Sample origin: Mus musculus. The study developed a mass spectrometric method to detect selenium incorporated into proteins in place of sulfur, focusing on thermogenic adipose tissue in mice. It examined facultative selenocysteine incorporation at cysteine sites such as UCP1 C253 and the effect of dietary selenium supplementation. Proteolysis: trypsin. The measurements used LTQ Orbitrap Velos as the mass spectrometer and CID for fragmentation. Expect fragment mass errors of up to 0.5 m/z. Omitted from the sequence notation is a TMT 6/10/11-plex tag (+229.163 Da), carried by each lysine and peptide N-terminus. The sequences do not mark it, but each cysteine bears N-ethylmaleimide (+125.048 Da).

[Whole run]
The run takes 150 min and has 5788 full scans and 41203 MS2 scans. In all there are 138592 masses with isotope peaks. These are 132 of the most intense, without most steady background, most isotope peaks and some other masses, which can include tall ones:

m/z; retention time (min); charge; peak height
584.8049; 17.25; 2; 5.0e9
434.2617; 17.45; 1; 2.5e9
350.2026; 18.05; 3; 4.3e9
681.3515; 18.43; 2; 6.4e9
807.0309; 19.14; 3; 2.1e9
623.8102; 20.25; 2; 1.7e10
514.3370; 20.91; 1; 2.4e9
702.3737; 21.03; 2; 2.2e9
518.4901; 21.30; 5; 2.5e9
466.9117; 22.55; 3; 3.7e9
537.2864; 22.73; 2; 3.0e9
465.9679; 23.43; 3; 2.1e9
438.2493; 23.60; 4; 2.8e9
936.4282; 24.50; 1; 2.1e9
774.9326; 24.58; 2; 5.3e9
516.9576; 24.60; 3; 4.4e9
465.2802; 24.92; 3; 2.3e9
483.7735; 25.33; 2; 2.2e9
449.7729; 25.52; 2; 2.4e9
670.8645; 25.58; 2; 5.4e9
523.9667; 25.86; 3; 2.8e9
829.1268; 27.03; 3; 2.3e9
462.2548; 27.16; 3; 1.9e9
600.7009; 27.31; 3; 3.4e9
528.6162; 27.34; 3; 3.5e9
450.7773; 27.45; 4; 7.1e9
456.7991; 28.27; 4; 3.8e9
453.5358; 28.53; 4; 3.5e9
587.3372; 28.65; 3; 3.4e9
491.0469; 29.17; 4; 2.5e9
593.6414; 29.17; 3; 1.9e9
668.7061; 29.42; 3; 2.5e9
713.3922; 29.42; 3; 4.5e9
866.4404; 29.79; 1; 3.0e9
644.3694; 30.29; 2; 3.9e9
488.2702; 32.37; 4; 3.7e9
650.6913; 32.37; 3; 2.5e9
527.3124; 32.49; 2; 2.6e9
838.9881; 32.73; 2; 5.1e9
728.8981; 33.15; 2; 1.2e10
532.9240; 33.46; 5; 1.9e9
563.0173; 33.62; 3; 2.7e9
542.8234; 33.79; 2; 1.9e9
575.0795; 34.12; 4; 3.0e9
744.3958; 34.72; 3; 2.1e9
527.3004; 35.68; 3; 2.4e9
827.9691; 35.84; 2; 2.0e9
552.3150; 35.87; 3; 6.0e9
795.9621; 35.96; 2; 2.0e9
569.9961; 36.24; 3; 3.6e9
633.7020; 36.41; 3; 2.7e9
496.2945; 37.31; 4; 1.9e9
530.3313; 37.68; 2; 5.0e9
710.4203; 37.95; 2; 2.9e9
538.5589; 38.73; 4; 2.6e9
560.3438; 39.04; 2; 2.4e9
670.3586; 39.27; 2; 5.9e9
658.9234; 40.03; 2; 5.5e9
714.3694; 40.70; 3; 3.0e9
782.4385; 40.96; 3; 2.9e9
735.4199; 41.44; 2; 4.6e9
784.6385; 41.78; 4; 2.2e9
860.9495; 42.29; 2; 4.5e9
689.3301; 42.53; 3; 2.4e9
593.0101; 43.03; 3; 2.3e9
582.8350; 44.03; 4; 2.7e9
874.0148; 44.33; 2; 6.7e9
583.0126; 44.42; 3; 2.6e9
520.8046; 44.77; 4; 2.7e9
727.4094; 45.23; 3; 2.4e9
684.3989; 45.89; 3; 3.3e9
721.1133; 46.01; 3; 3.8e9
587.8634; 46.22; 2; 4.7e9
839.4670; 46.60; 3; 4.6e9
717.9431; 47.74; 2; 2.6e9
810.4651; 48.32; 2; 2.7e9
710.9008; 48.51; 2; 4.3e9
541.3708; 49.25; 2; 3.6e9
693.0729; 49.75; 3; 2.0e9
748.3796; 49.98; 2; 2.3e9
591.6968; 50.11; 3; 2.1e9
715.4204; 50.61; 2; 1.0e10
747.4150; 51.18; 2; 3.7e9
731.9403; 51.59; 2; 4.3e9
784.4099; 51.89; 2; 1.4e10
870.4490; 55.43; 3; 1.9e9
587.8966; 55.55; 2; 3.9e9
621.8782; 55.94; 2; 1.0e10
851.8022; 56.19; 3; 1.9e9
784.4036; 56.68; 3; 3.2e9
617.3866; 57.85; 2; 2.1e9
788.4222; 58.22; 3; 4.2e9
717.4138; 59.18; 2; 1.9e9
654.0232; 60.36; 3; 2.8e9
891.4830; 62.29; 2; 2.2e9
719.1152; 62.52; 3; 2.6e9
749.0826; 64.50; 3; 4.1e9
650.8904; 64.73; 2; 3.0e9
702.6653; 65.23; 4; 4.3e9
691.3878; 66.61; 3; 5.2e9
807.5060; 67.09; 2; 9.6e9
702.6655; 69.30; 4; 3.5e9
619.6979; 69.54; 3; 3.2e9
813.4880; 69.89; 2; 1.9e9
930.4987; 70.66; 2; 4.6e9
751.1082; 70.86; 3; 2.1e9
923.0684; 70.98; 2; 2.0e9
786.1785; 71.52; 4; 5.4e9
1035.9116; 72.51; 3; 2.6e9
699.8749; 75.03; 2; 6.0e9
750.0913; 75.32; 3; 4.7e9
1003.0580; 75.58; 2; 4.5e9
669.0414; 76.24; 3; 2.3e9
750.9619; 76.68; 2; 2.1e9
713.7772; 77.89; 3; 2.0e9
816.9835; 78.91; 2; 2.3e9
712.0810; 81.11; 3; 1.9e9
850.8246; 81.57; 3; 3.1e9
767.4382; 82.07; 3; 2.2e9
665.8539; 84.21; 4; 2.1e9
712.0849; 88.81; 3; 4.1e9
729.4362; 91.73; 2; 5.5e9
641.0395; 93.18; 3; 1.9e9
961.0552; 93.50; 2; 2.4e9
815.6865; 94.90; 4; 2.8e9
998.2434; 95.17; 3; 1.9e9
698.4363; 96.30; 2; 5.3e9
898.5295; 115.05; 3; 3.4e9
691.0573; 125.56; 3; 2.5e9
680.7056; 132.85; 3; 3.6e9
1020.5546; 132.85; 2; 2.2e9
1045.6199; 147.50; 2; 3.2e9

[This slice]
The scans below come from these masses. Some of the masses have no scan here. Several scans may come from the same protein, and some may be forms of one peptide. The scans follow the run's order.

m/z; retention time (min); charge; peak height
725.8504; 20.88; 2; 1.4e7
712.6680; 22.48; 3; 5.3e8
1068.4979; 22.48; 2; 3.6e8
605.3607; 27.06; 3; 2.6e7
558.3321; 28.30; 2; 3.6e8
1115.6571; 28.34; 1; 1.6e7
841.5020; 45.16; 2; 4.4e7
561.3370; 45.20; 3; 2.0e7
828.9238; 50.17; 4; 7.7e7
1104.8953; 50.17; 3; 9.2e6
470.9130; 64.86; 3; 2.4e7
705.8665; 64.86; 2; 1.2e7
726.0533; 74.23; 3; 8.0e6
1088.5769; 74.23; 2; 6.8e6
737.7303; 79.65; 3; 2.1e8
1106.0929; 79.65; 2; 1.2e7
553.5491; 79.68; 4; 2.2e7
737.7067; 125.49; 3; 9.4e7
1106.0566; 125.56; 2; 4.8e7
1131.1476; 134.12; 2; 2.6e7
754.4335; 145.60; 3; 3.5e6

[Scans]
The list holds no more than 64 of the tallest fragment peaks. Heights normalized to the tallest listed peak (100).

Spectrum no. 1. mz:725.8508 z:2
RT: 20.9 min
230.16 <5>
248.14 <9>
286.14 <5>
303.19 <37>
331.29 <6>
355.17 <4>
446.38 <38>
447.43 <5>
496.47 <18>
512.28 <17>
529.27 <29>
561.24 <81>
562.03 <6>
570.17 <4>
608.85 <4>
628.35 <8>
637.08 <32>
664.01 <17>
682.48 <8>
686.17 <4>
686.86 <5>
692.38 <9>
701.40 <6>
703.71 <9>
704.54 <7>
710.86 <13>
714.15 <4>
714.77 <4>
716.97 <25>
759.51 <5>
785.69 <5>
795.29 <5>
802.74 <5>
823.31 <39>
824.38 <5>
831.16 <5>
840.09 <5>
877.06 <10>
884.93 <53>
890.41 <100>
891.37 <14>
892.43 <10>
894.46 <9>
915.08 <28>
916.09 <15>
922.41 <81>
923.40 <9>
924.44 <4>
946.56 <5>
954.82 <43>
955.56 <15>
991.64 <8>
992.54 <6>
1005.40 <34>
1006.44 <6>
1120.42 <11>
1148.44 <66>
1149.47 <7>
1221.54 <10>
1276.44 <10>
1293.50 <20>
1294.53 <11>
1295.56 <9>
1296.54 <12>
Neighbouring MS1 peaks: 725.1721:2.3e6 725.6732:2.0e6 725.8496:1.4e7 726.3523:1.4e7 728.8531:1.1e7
Fragment ions:
m/z 529.27: y4
m/z 628.35: y5 +V
m/z 890.41: y7 +MM
m/z 1005.40: y8 +D
m/z 1120.42: y9 +D
m/z 331.29: b1 +T
m/z 561.24: b3 +DD
m/z 692.38: b4 +M
m/z 823.31: b5 +M
m/z 922.41: b6 +V
m/z 1148.44: b8 +PE
m/z 1276.44: b9 +Q
m/z 286.14: y2-NH3
m/z 512.28: y4-NH3
m/z 795.29: a5
m/z 303.19: y2 or a1
m/z 716.97: p-H2O++
m/z 824.38: b5 isotope
m/z 891.37: y7 isotope
m/z 923.40: b6 isotope
m/z 1006.44: y8 isotope
m/z 1149.47: b8 isotope
First choice: TDDMMVPEQR (99%)

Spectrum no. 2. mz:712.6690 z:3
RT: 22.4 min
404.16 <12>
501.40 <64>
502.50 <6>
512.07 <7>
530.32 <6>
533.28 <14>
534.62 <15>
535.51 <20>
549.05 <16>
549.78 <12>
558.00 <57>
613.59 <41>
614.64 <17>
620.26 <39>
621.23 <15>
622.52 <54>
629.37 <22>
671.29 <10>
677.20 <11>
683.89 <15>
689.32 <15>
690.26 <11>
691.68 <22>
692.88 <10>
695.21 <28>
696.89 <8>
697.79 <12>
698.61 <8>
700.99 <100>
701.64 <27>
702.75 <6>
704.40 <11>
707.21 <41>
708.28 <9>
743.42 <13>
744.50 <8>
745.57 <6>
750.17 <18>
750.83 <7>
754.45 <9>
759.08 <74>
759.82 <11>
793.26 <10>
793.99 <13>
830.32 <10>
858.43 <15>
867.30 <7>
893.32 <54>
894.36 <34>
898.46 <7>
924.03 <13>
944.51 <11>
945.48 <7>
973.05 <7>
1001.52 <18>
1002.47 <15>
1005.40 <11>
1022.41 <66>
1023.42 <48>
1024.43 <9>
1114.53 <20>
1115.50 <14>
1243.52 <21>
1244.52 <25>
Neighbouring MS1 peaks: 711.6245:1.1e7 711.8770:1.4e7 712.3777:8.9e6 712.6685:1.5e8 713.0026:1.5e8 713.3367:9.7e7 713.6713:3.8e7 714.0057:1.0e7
Fragment ions:
m/z 404.16: y3 +NDR
m/z 533.28: y4 +E
m/z 620.26: y5 +S
m/z 707.21: y6 +S
m/z 893.32: y7 +W
m/z 1022.41: y8 +E
m/z 697.79: y12++
m/z 754.45: y13++ +N
m/z 530.32: b3 +AND
m/z 629.37: b4 +V
m/z 743.42: b5 +N
m/z 830.32: b6 +S
m/z 944.51: b7 +N
m/z 1001.52: b8 +G
m/z 501.40: b8++
m/z 1114.53: b9 +I
m/z 558.00: b9++
m/z 1243.52: b10 +E
m/z 622.52: b10++
m/z 759.08: b12++ +WS
m/z 924.03: b15++ +SEN
m/z 1005.40: y8-NH3
m/z 621.23: y5 isotope
m/z 708.28: y6 isotope
m/z 744.50: b5 isotope
m/z 894.36: y7 isotope
m/z 945.48: b7 isotope
m/z 1023.42: y8 isotope
m/z 1115.50: b9 isotope
First choice: ANDVNSNGIEWSSENDR (99%)

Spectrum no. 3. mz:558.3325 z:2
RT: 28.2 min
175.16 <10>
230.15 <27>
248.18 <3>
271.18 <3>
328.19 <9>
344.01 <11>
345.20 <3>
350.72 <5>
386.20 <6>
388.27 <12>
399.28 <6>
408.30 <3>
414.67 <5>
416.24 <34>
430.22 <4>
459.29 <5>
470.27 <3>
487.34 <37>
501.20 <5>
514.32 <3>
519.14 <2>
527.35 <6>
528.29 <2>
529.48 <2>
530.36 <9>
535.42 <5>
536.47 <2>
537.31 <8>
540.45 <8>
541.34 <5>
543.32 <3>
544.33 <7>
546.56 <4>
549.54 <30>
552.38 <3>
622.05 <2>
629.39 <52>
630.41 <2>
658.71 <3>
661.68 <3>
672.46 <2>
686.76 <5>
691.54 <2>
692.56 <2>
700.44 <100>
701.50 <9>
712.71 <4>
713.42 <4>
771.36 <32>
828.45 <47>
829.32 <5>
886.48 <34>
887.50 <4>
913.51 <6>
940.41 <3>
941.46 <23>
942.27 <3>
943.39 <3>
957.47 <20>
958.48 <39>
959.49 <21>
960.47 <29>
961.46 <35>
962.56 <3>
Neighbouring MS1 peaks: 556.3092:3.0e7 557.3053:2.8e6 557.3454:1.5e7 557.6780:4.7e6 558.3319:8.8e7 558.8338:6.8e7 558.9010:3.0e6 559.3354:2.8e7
Fragment ions:
m/z 175.16: y1 +R
m/z 345.20: y3 +GL
m/z 629.39: y7
m/z 700.44: y8 +A
m/z 771.36: b6
m/z 828.45: b7 +G
m/z 941.46: b8 +L
m/z 271.18: y2-NH3
m/z 328.19: y3-NH3
m/z 399.28: y4-NH3
m/z 540.45: b3-H2O
m/z 388.27: a1
m/z 459.29: a2
m/z 530.36: a3
m/z 672.46: a5
m/z 416.24: y4 or b1
m/z 487.34: y5 or b2
m/z 549.54: p-H2O++
m/z 630.41: y7 isotope
m/z 701.50: y8 isotope
m/z 829.32: b7 isotope
m/z 942.27: b8 isotope
First choice: WAAAAAGLR (99%)

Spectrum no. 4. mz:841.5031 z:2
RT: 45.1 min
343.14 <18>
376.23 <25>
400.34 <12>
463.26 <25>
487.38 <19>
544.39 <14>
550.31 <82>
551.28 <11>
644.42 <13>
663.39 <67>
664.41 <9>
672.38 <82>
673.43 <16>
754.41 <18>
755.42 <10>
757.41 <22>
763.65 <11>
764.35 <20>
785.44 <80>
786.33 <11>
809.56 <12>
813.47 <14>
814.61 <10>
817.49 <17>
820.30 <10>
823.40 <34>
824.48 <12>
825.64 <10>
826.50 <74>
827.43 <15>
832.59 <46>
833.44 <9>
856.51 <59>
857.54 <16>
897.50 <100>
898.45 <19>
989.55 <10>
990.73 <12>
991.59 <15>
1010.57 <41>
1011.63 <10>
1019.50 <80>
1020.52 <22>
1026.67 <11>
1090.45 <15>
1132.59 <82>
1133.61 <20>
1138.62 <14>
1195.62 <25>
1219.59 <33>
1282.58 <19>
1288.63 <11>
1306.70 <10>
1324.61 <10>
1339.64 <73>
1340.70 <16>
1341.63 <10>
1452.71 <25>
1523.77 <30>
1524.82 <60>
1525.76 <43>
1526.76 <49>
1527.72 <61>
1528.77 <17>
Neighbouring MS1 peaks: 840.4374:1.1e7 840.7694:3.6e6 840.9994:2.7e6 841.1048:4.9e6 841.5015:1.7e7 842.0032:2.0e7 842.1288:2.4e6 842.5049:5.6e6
Fragment ions:
m/z 376.23: y1 +K
m/z 463.26: y2 +S
m/z 550.31: y3 +S
m/z 663.39: y4 +I
m/z 826.50: y5 +Y
m/z 897.50: y6 +A
m/z 1010.57: y7 +I
m/z 1138.62: y8 +Q
m/z 1195.62: y9 +G
m/z 1282.58: y10 +S
m/z 1339.64: y11 +G
m/z 343.14: b1 +L
m/z 400.34: b2 +G
m/z 487.38: b3 +S
m/z 544.39: b4 +G
m/z 672.38: b5 +Q
m/z 785.44: b6 +I
m/z 856.51: b7 +A
m/z 1019.50: b8 +Y
m/z 1132.59: b9 +I
m/z 1219.59: b10 +S
m/z 1306.70: b11 +S
m/z 1288.63: b11-H2O
m/z 644.42: a5
m/z 757.41: a6
m/z 832.59: p-H2O++
m/z 551.28: y3 isotope
m/z 664.41: y4 isotope
m/z 673.43: b5 isotope
m/z 786.33: b6 isotope
m/z 827.43: y5 isotope
m/z 857.54: b7 isotope
m/z 898.45: y6 isotope
m/z 1011.63: y7 isotope
m/z 1020.52: b8 isotope
m/z 1133.61: b9 isotope
m/z 1340.70: y11 isotope
First choice: LGSGQIAYISSK (99%)

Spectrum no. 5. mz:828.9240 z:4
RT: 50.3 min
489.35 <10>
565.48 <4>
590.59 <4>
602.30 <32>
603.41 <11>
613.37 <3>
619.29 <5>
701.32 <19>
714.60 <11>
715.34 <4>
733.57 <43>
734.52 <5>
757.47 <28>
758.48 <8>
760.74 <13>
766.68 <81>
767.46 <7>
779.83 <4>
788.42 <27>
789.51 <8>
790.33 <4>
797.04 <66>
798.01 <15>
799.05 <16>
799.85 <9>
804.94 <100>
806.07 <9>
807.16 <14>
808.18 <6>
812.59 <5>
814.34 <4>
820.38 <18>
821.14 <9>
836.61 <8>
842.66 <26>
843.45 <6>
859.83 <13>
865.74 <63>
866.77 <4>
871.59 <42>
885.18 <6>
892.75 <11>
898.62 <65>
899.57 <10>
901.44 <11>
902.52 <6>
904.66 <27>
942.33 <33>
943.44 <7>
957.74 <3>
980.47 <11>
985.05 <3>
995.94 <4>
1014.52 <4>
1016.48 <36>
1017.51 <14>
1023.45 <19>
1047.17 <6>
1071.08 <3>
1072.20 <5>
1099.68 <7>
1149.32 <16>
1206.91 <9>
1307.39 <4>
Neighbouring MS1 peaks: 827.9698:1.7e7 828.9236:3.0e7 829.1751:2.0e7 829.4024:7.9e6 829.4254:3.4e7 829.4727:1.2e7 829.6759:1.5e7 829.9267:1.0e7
Fragment ions:
m/z 489.35: y4
m/z 602.30: y5 +L
m/z 701.32: y6 +V
m/z 788.42: y7 +S
m/z 901.44: y8 +L
m/z 1016.48: y9 +D
m/z 565.48: b4++
m/z 1071.08: b14++
m/z 714.60: b14+++
m/z 1099.68: b15++ +G
m/z 733.57: b15+++
m/z 1149.32: b16++ +V
m/z 766.68: b16+++
m/z 1206.91: b17++ +D
m/z 804.94: b17+++
m/z 842.66: b18+++ +L
m/z 871.59: b19+++ +S
m/z 904.66: b20+++ +V
m/z 942.33: b21+++ +L
m/z 1023.45: b23+++ +NE
m/z 603.41: y5 isotope
m/z 789.51: y7 isotope
m/z 902.52: y8 isotope
m/z 1017.51: y9 isotope
First choice: QWCKPHYQNSGGGNGVDLSVLNEAR (99%)

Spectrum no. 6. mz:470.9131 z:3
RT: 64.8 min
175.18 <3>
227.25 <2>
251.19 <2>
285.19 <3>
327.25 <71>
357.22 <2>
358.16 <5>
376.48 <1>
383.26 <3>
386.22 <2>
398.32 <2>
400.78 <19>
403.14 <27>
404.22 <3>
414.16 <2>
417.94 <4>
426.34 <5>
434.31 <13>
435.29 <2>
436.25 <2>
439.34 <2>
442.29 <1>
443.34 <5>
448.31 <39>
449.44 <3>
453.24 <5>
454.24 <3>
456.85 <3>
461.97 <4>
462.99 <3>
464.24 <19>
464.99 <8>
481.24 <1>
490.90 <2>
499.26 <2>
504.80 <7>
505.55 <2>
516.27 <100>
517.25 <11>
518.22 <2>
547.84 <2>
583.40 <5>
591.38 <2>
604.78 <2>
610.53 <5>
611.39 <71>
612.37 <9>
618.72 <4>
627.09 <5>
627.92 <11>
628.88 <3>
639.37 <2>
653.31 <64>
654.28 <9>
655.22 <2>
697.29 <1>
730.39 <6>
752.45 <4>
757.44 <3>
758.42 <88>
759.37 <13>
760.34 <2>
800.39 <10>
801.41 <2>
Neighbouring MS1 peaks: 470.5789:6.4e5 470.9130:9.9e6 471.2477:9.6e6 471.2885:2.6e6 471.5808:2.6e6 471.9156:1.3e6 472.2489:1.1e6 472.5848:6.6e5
Fragment ions:
m/z 175.18: y1 +R
m/z 403.14: y2 +C
m/z 516.27: y3 +L
m/z 653.31: y4 +H
m/z 327.25: y4++
m/z 800.39: y5 +F
m/z 400.78: y5++
m/z 464.24: b2 +SF
m/z 611.39: b3 +F
m/z 758.42: b4 +F
m/z 448.31: b5++ +H
m/z 504.80: b6++ +L
m/z 618.72: b7++ +C
m/z 583.40: a3
m/z 464.99: p-H2O+++
m/z 404.22: y2 isotope
m/z 517.25: y3 isotope
m/z 612.37: b3 isotope
m/z 654.28: y4 isotope
m/z 759.37: b4 isotope
m/z 801.41: y5 isotope
First choice: SFFFHLCR (99%)

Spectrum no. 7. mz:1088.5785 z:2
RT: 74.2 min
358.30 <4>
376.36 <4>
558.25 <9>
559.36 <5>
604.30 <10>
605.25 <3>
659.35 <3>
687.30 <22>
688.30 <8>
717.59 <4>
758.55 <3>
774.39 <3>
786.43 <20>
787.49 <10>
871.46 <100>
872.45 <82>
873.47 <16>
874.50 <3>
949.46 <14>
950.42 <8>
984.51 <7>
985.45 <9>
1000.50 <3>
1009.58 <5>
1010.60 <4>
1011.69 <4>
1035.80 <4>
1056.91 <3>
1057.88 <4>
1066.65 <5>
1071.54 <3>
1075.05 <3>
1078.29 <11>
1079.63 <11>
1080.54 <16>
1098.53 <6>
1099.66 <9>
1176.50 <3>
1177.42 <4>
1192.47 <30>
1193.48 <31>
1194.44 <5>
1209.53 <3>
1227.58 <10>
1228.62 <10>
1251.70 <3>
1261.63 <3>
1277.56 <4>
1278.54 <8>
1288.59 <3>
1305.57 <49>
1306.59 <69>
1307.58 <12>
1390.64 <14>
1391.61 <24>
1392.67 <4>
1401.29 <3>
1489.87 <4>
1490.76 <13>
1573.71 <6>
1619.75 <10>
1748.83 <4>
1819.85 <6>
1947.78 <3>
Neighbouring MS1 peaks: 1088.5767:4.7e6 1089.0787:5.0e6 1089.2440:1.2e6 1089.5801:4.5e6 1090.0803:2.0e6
Fragment ions:
m/z 376.36: y1 +K
m/z 604.30: y2 +C
m/z 774.39: y4 +GL
m/z 871.46: y5 +P
m/z 984.51: y6 +I
m/z 1098.53: y7 +N
m/z 1227.58: y8 +E
m/z 1390.64: y9 +Y
m/z 1489.87: y10 +V
m/z 558.25: b3 +QAE
m/z 687.30: b4 +E
m/z 786.43: b5 +V
m/z 949.46: b6 +Y
m/z 1192.47: b8 +EN
m/z 1305.57: b9 +I
m/z 1209.53: y8-H2O
m/z 1288.59: b9-NH3
m/z 659.35: a4
m/z 1277.56: a9
m/z 1079.63: p-H2O++
m/z 605.25: y2 isotope
m/z 688.30: b4 isotope
m/z 787.49: b5 isotope
m/z 950.42: b6 isotope
First choice: QAEEVYENIPGLCK (99%)

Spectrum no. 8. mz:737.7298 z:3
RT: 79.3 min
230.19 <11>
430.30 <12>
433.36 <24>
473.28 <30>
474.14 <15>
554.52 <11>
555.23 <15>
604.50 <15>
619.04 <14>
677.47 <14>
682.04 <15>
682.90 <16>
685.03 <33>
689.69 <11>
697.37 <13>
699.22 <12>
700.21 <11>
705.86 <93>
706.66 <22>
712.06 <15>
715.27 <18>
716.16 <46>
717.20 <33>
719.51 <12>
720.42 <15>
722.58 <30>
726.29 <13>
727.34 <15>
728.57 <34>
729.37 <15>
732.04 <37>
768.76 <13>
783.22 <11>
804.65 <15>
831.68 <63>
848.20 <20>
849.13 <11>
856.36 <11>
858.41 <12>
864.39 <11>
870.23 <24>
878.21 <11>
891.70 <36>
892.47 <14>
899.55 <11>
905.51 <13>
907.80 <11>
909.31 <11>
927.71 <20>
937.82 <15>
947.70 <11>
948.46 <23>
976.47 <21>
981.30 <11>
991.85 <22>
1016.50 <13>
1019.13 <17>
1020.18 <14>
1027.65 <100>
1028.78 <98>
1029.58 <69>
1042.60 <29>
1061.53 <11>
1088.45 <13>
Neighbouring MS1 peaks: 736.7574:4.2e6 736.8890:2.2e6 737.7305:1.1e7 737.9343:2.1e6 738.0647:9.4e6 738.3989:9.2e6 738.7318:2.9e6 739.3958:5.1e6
Fragment ions:
m/z 473.28: y2 +PK
m/z 1088.45: y7
m/z 804.65: y12++
m/z 891.70: y14++ +SS
m/z 430.30: b2 +SI
m/z 905.51: b7
m/z 976.47: b8 +A
m/z 699.22: b5-H2O
m/z 848.20: y13++ or b6
m/z 732.04: p-H2O+++
First choice: SISSLMGAFSGSCRPK (99%)

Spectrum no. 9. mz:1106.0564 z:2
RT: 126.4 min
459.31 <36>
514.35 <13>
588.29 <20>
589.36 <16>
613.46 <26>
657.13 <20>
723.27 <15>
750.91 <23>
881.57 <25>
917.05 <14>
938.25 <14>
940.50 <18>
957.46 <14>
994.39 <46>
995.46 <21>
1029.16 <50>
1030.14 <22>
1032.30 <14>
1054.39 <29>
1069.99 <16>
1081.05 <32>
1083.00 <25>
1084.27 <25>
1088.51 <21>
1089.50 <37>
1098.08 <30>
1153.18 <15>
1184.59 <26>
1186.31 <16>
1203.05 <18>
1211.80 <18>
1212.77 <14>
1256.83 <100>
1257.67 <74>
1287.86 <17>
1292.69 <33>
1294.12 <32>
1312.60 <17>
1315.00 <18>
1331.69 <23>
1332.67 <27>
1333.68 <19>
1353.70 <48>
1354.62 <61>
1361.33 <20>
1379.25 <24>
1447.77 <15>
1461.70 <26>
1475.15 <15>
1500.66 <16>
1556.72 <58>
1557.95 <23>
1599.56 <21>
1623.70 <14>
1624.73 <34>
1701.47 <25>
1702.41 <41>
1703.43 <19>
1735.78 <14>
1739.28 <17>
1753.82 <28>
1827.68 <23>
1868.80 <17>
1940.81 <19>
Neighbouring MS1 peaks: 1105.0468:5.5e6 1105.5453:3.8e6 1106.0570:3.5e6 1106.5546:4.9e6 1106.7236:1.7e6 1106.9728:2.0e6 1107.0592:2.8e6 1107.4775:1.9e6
Fragment ions:
m/z 514.35: y4
m/z 613.46: y5 +V
m/z 957.46: y8 +NMV
m/z 1331.69: y11 +NLF
m/z 1623.70: y13 +YE
m/z 459.31: b2 +ND
m/z 588.29: b3 +E
m/z 994.39: b6 +YEN
m/z 940.50: y8-NH3
m/z 1089.50: b7-H2O
m/z 723.27: a4
m/z 995.46: b6 isotope
First choice: NDEYENLFNMVVEIPR (90%)

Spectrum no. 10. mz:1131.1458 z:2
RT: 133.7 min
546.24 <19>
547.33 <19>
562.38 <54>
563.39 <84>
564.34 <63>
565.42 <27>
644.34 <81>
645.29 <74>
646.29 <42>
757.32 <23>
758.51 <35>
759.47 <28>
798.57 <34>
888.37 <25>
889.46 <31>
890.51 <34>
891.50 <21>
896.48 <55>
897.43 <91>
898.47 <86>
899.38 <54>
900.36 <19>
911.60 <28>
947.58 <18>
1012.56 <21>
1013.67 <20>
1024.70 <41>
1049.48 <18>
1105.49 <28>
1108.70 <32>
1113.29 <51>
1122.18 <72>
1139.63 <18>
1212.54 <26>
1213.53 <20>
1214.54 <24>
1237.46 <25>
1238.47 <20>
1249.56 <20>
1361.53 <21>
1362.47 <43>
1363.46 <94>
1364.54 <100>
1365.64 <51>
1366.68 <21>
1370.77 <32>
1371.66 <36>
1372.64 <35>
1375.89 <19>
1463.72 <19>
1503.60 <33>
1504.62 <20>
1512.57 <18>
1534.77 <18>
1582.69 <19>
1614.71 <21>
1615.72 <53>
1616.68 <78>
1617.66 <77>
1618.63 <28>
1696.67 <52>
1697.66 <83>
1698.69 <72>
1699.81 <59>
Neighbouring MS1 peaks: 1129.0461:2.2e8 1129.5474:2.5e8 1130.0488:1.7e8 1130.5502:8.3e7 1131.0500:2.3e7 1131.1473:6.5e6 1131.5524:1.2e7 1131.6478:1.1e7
Fragment ions:
m/z 562.38: y2 +WK
m/z 1237.46: y8
m/z 1463.72: y10 +LI
m/z 1534.77: y11 +A
m/z 798.57: b6
m/z 911.60: b7 +L
m/z 1024.70: b8 +I
m/z 1139.63: b9 +D
m/z 1105.49: y7-NH3
m/z 1122.18: p-H2O++
m/z 1238.47: y8 isotope
First choice: ILGTLALIDQSETDWK (90%)

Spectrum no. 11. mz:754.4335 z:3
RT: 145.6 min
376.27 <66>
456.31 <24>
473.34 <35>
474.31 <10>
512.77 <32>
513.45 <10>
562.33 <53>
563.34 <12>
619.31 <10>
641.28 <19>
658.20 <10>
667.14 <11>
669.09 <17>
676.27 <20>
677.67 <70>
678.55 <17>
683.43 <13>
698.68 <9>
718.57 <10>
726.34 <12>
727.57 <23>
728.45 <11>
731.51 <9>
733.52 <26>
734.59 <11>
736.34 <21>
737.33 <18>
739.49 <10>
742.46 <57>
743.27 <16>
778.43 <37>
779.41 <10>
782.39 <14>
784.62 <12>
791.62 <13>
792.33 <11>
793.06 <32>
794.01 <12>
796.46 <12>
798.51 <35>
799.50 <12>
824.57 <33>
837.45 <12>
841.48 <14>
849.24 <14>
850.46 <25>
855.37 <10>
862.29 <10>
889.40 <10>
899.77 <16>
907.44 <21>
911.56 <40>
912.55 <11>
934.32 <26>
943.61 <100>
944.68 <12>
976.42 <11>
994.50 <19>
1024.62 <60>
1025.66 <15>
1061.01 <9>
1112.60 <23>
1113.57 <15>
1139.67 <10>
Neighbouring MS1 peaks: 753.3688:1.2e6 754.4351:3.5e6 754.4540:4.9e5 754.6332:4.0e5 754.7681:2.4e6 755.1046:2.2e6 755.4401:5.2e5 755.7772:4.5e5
The same neutral mass as scan 10, at another charge, but 12 min later. Recurring here: that scan's b6, b7, b8, b9 and y2.
Fragment ions:
m/z 376.27: y1 +K
m/z 562.33: y2 +W
m/z 778.43: y4 +TD
m/z 907.44: y5 +E
m/z 994.50: y6 +S
m/z 619.31: y8++ +DQ
m/z 824.57: y12++
m/z 456.31: b2 +IL
m/z 727.57: b5 +GTL
m/z 798.51: b6 +A
m/z 911.56: b7 +L
m/z 1024.62: b8 +I
m/z 512.77: b8++
m/z 1139.67: b9 +D
m/z 677.67: b11++ +QS
m/z 742.46: b12++ +E
m/z 793.06: b13++ +T
m/z 850.46: b14++ +D
m/z 943.61: b15++ +W
m/z 889.40: y5-H2O
m/z 669.09: b11-H2O++
m/z 733.52: b12-H2O++
m/z 841.48: b14-H2O++
m/z 563.34: y2 isotope
m/z 728.45: b5 isotope
m/z 779.41: y4 isotope
m/z 799.50: b6 isotope
m/z 912.55: b7 isotope
m/z 1025.66: b8 isotope
First choice: ILGTLALIDQSETDWK (99%)

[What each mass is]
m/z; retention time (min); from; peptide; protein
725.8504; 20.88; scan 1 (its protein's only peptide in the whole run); TDDMMVPEQR; Arid1b (rests on one peptide)
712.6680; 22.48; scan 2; ANDVNSNGIEWSSENDR; Pde3b
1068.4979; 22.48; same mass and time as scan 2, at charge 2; ANDVNSNGIEWSSENDR; Pde3b
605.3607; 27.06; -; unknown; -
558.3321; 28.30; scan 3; WAAAAAGLR; Pde3b
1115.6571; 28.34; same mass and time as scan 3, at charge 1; WAAAAAGLR; Pde3b
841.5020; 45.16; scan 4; LGSGQIAYISSK; Pde3b
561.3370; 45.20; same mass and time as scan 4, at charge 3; LGSGQIAYISSK; Pde3b
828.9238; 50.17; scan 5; QWCKPHYQNSGGGNGVDLSVLNEAR; Pde3b
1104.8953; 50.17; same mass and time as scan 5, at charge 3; QWCKPHYQNSGGGNGVDLSVLNEAR; Pde3b
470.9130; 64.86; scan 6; SFFFHLCR; Pde3b
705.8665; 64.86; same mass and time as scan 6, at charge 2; SFFFHLCR; Pde3b
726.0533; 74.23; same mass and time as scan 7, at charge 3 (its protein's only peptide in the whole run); QAEEVYENIPGLCK; Ranbp6 (rests on one peptide)
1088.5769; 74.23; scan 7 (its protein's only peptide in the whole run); QAEEVYENIPGLCK; Ranbp6 (rests on one peptide)
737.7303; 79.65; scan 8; SISSLMGAFSGSCRPK; Pde3b
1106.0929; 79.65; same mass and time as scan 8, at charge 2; SISSLMGAFSGSCRPK; Pde3b
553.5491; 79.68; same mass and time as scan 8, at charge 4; SISSLMGAFSGSCRPK; Pde3b
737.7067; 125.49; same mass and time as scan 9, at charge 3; NDEYENLFNMVVEIPR; Ppa2
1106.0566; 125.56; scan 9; NDEYENLFNMVVEIPR; Ppa2
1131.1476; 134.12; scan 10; ILGTLALIDQSETDWK; Ppa2
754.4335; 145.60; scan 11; ILGTLALIDQSETDWK; Ppa2

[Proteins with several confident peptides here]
- Scans 2, 3, 4, 5, 6 and 8: 6 peptides of cGMP-inhibited 3',5'-cyclic phosphodiesterase 3B (Pde3b, Q61409). These scans cover residues 49-56, 94-102, 314-338, 360-375, 755-766 and 885-901 of its 1100 residues.
- Scans 9, 10 and 11: 2 peptides of Inorganic pyrophosphatase 2, mitochondrial (Ppa2, Q91VM9). These scans cover residues 80-95 and 183-198 of its 330 residues.